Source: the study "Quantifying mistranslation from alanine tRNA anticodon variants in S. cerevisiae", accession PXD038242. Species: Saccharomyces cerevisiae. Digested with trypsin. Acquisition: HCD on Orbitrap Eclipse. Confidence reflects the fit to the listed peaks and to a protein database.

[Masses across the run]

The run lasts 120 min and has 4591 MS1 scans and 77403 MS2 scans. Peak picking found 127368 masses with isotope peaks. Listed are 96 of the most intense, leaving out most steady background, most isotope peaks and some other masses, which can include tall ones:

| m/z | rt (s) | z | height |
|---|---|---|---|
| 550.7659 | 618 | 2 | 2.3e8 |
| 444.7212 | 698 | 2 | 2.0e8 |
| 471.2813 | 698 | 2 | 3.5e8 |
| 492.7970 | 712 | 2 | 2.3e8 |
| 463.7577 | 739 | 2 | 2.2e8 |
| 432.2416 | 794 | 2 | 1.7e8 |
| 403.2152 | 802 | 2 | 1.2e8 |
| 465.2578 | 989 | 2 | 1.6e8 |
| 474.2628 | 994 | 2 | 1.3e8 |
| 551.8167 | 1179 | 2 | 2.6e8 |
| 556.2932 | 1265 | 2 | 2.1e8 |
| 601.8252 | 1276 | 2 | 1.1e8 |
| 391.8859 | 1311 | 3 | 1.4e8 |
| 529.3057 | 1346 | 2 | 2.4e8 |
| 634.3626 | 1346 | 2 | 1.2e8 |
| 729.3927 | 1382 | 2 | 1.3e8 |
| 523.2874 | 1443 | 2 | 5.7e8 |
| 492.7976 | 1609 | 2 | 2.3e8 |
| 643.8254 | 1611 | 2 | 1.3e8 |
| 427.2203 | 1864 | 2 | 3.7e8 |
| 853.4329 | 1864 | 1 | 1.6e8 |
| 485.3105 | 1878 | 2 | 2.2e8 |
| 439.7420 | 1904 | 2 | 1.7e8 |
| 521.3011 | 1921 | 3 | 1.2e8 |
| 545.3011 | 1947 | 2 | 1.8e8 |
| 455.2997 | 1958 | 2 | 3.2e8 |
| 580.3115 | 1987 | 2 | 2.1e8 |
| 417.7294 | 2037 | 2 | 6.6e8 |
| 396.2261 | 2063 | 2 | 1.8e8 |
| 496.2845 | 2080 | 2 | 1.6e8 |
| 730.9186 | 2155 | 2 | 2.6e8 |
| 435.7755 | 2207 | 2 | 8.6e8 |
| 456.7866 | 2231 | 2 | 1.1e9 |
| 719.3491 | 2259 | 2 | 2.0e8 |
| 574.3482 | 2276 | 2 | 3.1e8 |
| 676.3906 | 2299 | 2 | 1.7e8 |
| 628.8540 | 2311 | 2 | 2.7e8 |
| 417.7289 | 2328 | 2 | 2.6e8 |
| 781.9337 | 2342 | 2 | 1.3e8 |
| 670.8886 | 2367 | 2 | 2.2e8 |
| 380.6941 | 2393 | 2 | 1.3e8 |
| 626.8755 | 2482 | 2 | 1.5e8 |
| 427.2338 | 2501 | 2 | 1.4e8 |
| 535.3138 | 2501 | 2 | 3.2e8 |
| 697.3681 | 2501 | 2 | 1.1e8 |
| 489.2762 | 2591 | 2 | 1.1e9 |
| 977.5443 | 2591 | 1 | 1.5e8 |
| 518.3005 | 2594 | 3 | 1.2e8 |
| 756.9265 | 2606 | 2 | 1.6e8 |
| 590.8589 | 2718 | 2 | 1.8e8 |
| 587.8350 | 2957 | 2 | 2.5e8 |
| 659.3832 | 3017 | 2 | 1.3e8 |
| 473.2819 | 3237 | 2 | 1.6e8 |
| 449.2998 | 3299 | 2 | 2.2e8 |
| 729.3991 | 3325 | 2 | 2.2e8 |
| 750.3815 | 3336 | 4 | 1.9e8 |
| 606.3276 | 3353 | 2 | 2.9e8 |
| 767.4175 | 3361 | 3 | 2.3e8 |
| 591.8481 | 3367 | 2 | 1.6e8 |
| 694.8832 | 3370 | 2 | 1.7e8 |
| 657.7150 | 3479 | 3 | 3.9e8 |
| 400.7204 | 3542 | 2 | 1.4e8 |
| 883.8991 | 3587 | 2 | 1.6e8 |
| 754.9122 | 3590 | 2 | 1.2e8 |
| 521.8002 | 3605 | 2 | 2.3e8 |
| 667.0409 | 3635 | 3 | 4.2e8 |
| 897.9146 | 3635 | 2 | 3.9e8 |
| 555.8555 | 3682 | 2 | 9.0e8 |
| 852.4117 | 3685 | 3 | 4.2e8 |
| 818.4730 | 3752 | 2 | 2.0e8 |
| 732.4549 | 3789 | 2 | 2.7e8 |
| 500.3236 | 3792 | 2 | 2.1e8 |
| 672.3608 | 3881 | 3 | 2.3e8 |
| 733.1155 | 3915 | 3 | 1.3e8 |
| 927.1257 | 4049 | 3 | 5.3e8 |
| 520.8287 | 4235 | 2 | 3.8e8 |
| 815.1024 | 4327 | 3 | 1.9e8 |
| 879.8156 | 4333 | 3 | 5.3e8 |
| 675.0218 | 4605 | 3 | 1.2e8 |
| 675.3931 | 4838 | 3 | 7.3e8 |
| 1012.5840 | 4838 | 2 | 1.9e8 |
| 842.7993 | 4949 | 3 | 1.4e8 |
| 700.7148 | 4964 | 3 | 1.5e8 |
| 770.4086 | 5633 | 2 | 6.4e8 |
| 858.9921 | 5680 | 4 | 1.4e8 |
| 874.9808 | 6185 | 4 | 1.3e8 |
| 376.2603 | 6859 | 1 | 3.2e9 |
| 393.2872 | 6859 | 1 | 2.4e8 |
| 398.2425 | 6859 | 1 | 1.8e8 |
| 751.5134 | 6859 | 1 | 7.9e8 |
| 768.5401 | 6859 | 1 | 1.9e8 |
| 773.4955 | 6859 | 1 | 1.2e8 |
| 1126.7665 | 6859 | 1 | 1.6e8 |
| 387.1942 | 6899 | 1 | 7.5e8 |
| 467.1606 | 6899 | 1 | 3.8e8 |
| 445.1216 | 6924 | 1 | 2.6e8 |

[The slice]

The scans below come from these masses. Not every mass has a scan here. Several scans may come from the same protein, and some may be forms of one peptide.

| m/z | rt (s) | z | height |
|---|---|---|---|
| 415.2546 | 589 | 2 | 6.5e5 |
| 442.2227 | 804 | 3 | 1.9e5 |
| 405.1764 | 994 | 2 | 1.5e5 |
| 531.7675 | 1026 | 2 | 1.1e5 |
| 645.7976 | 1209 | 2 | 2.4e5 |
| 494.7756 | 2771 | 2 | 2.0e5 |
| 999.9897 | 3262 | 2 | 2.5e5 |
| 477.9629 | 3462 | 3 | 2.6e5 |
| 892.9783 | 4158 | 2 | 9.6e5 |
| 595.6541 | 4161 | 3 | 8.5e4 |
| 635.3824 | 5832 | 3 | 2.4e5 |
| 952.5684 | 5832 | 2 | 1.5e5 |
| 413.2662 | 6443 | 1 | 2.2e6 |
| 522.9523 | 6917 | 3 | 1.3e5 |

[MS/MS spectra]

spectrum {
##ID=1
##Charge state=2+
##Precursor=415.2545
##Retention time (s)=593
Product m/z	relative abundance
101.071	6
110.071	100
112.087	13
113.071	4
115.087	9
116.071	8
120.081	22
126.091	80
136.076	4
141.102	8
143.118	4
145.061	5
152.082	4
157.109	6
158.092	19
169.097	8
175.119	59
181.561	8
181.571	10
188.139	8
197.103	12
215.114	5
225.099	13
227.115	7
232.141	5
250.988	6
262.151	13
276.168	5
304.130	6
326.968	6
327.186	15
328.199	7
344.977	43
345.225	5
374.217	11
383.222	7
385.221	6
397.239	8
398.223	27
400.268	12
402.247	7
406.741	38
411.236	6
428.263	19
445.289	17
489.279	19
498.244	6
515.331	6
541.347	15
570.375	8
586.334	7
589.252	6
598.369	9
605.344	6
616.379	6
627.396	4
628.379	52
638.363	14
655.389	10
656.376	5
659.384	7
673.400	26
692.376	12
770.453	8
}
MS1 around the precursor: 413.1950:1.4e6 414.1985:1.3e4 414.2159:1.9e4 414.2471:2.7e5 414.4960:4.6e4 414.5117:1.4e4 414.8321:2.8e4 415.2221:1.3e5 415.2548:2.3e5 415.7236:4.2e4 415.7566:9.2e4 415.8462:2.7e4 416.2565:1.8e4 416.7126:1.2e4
Proposed peptide: RGTIK(ac)GR
Confidence: 99%
Annotated peaks: Imm-R-NH3 = 112.087, Imm-K(ac)-NH3 = 126.091, Imm-K(ac) = 143.118, y1-H2O = 157.109, y1-NH3 = 158.092, y1 = 175.119, b2-NH3 = 197.103, y2-NH3 = 215.114, y2 = 232.141, b6^2+ = 328.199, y3-NH3 = 385.221, a4 = 400.268, y3 = 402.247, precursor-NH3^2+ = 406.741, b4-NH3 = 411.236, b4 = 428.263, y4 = 515.331, a5 = 570.375, b5 = 598.369, y5 = 616.379, a6 = 627.396, b6-NH3 = 638.363, b6 = 655.389, y6-NH3 = 656.376, y6 = 673.400

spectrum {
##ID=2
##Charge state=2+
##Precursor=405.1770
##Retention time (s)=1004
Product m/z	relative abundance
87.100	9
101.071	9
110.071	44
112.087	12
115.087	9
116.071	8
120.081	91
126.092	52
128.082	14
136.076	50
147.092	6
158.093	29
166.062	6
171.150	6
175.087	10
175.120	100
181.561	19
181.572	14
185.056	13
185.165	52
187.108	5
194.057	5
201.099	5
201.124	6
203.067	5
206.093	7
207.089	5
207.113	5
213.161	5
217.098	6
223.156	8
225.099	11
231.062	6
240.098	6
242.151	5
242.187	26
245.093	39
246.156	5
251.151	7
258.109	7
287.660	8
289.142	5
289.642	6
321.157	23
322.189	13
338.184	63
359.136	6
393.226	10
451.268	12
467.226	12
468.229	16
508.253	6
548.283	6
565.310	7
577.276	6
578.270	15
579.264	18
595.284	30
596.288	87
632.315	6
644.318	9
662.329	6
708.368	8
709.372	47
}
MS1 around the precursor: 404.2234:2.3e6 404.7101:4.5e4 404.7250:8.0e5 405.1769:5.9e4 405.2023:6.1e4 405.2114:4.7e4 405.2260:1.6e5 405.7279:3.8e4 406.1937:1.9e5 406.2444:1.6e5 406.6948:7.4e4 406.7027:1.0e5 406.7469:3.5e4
Proposed peptide: DDADFAR
Confidence: 75%
Annotated peaks: Imm-R-NH3 = 112.087, Imm-F = 120.081, y1-NH3 = 158.093, y1 = 175.120, a2 = 203.067, b2 = 231.062, y2 = 246.156, y3 = 393.226, y4 = 508.253

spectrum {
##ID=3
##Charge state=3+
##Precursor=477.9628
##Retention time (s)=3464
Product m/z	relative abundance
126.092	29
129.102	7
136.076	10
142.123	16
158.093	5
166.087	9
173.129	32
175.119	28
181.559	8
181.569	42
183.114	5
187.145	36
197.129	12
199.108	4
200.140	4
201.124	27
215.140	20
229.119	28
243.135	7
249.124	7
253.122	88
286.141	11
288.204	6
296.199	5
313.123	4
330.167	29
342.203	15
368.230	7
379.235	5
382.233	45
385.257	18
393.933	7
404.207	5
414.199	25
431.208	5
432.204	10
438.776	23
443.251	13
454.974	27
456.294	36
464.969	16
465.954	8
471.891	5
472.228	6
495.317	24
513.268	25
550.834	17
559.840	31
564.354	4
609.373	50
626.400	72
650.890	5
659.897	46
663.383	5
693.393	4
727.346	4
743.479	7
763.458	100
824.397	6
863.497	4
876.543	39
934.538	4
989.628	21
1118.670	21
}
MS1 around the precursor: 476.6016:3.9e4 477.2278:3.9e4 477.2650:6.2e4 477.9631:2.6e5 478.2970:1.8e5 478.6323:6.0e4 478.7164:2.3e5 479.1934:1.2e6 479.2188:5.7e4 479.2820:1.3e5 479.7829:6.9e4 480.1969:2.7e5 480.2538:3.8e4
Proposed peptide: ITVELLHK(ac)APIR
Confidence: 99%
Annotated peaks: Imm-K(ac)-NH3 = 126.092, y1-NH3 = 158.093, int. TV-CO = 173.129, y1 = 175.119, int. TV-H2O = 183.114, a2 = 187.145, b2-H2O = 197.129, int. TV = 201.124, b2 = 215.140, int. VE = 229.119, int. EL = 243.135, y2 = 288.204, b3-H2O = 296.199, int. TVE = 330.167, int. VEL = 342.203, y3-NH3 = 368.230, y6^2+ = 382.233, y3 = 385.257, y7^2+ = 438.776, b4 = 443.251, y4 = 456.294, y8^2+ = 495.317, y9-H2O^2+ = 550.834, y9^2+ = 559.840, y10^2+ = 609.373, y5 = 626.400, y11-H2O^2+ = 650.890, y11^2+ = 659.897, y6 = 763.458, y7 = 876.543, y8 = 989.628, y9 = 1118.670

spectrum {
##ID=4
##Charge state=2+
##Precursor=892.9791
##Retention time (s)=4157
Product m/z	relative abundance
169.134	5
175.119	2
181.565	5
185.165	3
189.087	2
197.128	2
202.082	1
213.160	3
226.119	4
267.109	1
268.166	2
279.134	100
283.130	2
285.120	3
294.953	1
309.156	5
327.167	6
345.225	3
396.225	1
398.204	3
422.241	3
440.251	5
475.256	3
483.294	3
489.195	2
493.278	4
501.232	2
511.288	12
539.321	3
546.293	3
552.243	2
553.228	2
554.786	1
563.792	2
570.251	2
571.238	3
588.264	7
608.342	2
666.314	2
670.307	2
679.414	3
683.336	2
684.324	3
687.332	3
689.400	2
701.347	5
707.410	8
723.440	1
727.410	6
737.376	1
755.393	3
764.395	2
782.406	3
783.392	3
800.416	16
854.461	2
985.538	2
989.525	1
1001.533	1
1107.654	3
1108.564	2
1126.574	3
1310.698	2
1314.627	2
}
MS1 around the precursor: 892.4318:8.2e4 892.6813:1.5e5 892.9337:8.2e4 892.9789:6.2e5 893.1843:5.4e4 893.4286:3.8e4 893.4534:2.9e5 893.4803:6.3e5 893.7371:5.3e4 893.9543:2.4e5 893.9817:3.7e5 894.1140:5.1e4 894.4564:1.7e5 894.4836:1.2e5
Proposed peptide: (ac)-M(ox)LRSLHSAATLSNK(ac)R
Confidence: 90%
Annotated peaks: y1 = 175.119, y2 = 345.225, y4 = 546.293, b10-H2O^2+ = 554.786, b10^2+ = 563.792, y9 = 989.525, b10-H2O = 1108.564, b10 = 1126.574

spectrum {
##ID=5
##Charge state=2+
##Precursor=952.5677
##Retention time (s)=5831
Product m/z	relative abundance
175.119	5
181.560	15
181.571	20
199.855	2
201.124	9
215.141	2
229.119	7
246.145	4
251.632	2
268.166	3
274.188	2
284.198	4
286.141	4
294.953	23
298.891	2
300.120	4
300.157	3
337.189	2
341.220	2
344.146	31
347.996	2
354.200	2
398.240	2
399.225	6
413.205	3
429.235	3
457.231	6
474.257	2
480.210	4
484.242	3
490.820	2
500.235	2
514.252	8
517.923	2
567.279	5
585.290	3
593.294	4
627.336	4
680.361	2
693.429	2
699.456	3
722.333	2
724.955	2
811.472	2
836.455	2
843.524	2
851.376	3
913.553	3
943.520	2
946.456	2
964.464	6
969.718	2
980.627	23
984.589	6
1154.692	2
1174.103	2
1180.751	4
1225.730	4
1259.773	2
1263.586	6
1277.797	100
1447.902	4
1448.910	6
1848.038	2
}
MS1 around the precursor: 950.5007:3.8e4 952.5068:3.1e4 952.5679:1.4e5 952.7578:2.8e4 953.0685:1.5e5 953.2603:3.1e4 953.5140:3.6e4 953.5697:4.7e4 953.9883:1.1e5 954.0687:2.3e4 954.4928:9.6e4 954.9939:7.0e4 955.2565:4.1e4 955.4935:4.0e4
Proposed peptide: DLDLK(ac)PSLPAIK(ac)QIIR
Confidence: 90%
Annotated peaks: y1 = 175.119, a2 = 201.124, b2 = 229.119, int. K(ac)P = 268.166, int. LK(ac) = 284.198, b3 = 344.146, int. DLK(ac) = 399.225, a4 = 429.235, b4 = 457.231, y8^2+ = 490.820, b5 = 627.336, int. PAIK(ac)QI = 693.429, y5 = 699.456, y8 = 980.627, y10 = 1180.751, y11 = 1277.797, y12 = 1447.902, y12 13C = 1448.910

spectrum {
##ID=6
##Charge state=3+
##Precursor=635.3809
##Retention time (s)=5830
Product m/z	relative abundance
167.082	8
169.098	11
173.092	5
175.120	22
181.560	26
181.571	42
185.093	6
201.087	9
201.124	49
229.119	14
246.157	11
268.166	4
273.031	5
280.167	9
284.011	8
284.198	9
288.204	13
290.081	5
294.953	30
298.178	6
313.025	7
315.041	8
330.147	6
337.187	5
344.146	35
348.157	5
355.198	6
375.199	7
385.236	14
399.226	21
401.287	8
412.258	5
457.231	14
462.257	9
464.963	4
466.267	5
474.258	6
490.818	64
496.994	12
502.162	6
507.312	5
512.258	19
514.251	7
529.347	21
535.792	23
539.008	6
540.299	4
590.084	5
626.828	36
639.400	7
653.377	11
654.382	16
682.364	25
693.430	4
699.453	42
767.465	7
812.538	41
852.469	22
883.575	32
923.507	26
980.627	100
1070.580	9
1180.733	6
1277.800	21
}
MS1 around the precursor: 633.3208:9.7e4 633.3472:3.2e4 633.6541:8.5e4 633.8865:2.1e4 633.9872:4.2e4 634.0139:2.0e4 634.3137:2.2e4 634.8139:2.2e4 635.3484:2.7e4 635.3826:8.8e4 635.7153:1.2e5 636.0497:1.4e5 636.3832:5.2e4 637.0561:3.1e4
The same neutral mass as scan 5, at another charge and at about the same time. Recurring here: that scan's b2, b3, b4, y1, y5, y8, y8^2+ and y11.
Proposed peptide: DLDLK(ac)PSLPAIK(ac)QIIR
Confidence: 90%
Annotated peaks: int. PS-H2O = 167.082, int. PA = 169.098, y1 = 175.120, int. PS = 185.093, a2 = 201.124, b2 = 229.119, int. K(ac)P = 268.166, int. PSL-H2O = 280.167, int. LK(ac) = 284.198, y2 = 288.204, int. PSL = 298.178, int. K(ac)PS-H2O = 337.187, b3 = 344.146, int. K(ac)PS = 355.198, int. DLK(ac) = 399.226, y3 = 401.287, int. IK(ac)Q = 412.258, b4 = 457.231, int. PSLPA = 466.267, y8^2+ = 490.818, y4 = 529.347, y11^2+ = 639.400, int. PAIK(ac)QI = 693.430, y5 = 699.453, y6 = 812.538, y7 = 883.575, y8 = 980.627, y11 = 1277.800

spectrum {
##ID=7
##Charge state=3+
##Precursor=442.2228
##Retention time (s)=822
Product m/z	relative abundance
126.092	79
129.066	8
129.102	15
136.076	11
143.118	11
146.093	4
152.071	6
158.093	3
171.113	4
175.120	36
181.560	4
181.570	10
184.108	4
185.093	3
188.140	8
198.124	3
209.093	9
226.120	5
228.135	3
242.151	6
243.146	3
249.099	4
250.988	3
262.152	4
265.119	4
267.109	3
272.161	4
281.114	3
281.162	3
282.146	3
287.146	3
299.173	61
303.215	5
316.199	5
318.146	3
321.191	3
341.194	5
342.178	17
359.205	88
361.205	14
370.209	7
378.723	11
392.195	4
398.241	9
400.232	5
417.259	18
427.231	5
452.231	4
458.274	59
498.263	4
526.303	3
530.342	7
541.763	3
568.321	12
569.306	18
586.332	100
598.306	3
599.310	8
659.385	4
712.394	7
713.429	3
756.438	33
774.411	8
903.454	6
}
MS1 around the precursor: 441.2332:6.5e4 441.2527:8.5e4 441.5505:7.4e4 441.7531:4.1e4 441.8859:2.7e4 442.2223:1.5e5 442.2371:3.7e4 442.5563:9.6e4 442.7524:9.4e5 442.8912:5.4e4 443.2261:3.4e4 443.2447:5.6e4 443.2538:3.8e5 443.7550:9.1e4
Proposed peptide: SK(ac)YEDEINKR as its M+1 isotope
Confidence: 90%
Annotated peaks: Imm-K(ac)-NH3 = 126.092, Imm-Y = 136.076, Imm-K(ac) = 143.118, y1-NH3 = 158.093, y1 = 175.120, y2 = 303.215, y5-H2O^2+ = 321.191, y3-NH3 = 400.232, y3 = 417.259, y7^2+ = 452.231, y4 = 530.342, y5 = 659.385, y6 = 774.411, y7 = 903.454

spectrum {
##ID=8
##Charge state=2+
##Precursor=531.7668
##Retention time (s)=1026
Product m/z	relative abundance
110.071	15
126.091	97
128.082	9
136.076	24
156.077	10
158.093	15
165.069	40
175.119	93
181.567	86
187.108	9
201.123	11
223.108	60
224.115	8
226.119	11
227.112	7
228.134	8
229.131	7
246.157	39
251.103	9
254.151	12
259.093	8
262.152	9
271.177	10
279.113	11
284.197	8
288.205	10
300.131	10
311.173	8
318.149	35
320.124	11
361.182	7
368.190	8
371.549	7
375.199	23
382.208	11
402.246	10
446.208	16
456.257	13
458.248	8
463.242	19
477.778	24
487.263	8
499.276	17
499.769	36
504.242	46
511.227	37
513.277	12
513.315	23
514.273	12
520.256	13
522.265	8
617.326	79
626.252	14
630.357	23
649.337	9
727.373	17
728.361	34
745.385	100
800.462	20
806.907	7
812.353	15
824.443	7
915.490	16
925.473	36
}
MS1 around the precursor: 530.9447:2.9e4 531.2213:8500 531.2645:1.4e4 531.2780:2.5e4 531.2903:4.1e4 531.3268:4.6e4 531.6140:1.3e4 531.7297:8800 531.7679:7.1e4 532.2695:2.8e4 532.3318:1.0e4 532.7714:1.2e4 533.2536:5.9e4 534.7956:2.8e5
Proposed peptide: M(ox)K(ac)QLEEAR
Confidence: 99%
Annotated peaks: Imm-K(ac)-NH3 = 126.091, y1-NH3 = 158.093, y1 = 175.119, y2-NH3 = 229.131, y2 = 246.157, b2-CH4SO = 254.151, b2 = 318.149, y3 = 375.199, b3-CH4SO = 382.208, b3 = 446.208, y7^2+ = 458.248, precursor-CH4SO^2+ = 499.769, y4 = 504.242, y5 = 617.326, y6-H2O = 727.373, y6-NH3 = 728.361, y6 = 745.385, y7 = 915.490

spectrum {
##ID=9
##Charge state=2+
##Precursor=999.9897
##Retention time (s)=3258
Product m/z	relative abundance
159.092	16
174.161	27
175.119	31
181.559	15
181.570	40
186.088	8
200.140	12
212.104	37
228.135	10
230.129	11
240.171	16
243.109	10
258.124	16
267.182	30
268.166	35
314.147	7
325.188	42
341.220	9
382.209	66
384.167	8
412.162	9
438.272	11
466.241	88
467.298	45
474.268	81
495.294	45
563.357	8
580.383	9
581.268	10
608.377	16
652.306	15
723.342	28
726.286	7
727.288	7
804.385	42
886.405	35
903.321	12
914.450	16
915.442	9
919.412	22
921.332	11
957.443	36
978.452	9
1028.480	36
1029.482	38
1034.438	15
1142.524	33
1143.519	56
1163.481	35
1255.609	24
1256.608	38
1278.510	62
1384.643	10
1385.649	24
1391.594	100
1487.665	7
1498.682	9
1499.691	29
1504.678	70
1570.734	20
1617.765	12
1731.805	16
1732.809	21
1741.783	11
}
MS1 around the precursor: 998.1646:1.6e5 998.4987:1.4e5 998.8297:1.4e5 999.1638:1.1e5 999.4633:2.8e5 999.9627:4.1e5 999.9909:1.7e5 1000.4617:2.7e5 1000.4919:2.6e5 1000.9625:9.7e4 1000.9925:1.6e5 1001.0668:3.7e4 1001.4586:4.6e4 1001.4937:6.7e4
Proposed peptide: K(ac)PNIILDEDDTNDGIER
Confidence: 99%
Annotated peaks: y1 = 175.119, a2 = 240.171, b2 = 268.166, int. PNI = 325.188, int. NII = 341.220, b3 = 382.209, int. PNII = 438.272, a4 = 467.298, y4 = 474.268, b4 = 495.294, a5 = 580.383, b5 = 608.377, y7 = 804.385, y8 = 919.412, y9 = 1034.438, y10 = 1163.481, y11 = 1278.510, y12 = 1391.594, y13-NH3 = 1487.665, y13 = 1504.678, y14 = 1617.765, y15 = 1731.805, y15 13C = 1732.809

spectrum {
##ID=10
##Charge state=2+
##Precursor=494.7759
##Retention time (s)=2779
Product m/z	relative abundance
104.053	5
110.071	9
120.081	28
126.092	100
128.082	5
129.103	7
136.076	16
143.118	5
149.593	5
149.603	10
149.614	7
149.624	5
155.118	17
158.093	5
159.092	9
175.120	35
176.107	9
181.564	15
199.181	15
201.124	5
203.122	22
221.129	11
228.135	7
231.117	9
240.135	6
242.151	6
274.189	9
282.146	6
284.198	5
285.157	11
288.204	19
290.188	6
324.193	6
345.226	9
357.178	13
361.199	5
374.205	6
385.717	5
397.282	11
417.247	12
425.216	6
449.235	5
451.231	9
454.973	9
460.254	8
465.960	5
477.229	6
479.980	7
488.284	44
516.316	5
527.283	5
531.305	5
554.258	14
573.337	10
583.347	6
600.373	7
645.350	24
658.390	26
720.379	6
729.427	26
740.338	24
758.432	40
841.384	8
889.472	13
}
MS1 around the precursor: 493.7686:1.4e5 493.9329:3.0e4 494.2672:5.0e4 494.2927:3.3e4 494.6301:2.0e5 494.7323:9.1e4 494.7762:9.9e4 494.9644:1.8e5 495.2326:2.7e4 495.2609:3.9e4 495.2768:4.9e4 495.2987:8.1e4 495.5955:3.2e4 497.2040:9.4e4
Proposed peptide: VMLNK(ac)WR
Confidence: 95%
Annotated peaks: Imm-M = 104.053, Imm-K(ac)-NH3 = 126.092, Imm-K(ac) = 143.118, y1-NH3 = 158.093, Imm-W = 159.092, y1 = 175.120, a2 = 203.122, b2 = 231.117, y2 = 361.199, y3 = 531.305, y4 = 645.350, y5 = 758.432, y6 = 889.472
Looks chimeric with: FTWESYR/2 at m/z 494.73, with y3 = 425.216, y4 = 554.258, y5 = 740.338, y6 = 841.384

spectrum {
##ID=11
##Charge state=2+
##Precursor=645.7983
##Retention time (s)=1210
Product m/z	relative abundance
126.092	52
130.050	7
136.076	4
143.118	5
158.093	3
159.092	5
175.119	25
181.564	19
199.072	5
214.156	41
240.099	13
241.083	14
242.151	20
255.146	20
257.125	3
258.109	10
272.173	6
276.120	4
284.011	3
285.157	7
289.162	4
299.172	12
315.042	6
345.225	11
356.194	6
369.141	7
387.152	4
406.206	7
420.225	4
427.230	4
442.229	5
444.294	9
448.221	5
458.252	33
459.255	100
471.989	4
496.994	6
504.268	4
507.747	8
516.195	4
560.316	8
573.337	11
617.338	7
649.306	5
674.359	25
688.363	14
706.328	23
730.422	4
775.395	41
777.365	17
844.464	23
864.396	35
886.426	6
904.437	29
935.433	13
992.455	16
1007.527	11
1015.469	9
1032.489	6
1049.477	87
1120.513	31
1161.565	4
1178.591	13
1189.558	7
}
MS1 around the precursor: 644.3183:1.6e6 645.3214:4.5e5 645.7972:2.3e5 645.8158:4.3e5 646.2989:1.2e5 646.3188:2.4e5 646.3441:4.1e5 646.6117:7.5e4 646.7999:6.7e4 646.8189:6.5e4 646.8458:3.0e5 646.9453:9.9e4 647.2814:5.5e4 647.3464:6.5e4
Proposed peptide: (ac)-SEQESDEVK(ac)R
Confidence: 99%
Annotated peaks: Imm-K(ac)-NH3 = 126.092, b1 = 130.050, Imm-K(ac) = 143.118, y1-NH3 = 158.093, y1 = 175.119, b2-H2O = 241.083, y2 = 345.225, b3-H2O = 369.141, b3 = 387.152, y3 = 444.294, y8-H2O^2+ = 507.747, b4 = 516.195, y4 = 573.337, y5 = 688.363, y6 = 775.395, y7-H2O = 886.426, y7 = 904.437, y8-NH3 = 1015.469, y8 = 1032.489

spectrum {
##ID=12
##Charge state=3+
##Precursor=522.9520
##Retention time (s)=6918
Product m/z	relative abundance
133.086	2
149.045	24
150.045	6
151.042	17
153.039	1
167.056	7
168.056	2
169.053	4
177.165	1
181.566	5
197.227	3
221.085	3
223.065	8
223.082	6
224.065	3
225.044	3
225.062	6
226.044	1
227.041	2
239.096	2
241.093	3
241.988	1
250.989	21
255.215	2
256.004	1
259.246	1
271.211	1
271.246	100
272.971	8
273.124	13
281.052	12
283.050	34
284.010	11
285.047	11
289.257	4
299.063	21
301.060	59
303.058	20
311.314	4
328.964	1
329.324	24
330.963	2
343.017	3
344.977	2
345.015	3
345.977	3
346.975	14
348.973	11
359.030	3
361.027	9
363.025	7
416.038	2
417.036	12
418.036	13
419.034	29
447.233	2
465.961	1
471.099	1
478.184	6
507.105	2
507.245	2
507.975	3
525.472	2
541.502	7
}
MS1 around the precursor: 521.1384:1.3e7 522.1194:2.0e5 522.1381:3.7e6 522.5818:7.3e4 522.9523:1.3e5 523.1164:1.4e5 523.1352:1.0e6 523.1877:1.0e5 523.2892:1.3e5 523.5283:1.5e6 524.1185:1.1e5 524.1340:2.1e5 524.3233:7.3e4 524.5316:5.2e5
Proposed peptide: unassigned

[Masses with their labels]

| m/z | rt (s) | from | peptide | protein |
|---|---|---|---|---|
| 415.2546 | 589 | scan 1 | RGTIK(ac)GR | SOP4 |
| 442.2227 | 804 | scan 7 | SK(ac)YEDEINKR as its M+1 isotope | - |
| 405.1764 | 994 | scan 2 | DDADFAR (uncertain) | MRX12, if the peptide is right |
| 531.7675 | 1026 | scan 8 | M(ox)K(ac)QLEEAR | BUG1 |
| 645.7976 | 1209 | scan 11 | (ac)-SEQESDEVK(ac)R | BUG1 |
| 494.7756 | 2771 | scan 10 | VMLNK(ac)WR | BUG1 |
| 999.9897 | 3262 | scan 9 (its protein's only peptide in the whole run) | K(ac)PNIILDEDDTNDGIER | RPC31 (rests on one peptide) |
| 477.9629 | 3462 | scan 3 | ITVELLHK(ac)APIR | SOP4 |
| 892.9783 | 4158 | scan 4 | (ac)-M(ox)LRSLHSAATLSNK(ac)R | MRX12 |
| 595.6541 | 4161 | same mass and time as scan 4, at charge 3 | (ac)-M(ox)LRSLHSAATLSNK(ac)R | MRX12 |
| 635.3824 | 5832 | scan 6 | DLDLK(ac)PSLPAIK(ac)QIIR | MRX12 |
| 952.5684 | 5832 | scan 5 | DLDLK(ac)PSLPAIK(ac)QIIR | MRX12 |
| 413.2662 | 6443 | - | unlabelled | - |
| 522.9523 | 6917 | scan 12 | unlabelled | - |

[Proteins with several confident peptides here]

- Scans 1 and 3: 2 peptides of Protein SOP4 (SOP4, P39543). These scans cover residues 22-28 and 152-163 of its 234 residues.
- Scans 4, 5 and 6: 2 peptides of MIOREX complex component 12 (MRX12, P47084). These scans cover residues 1-15 and 103-118 of its 519 residues. Scan 2 may belong here too.
- Scans 8, 10 and 11: 3 peptides of Binder of USO1 and GRH1 protein 1 (BUG1, Q12191). These scans cover residues 2-19 and 315-321 of its 341 residues.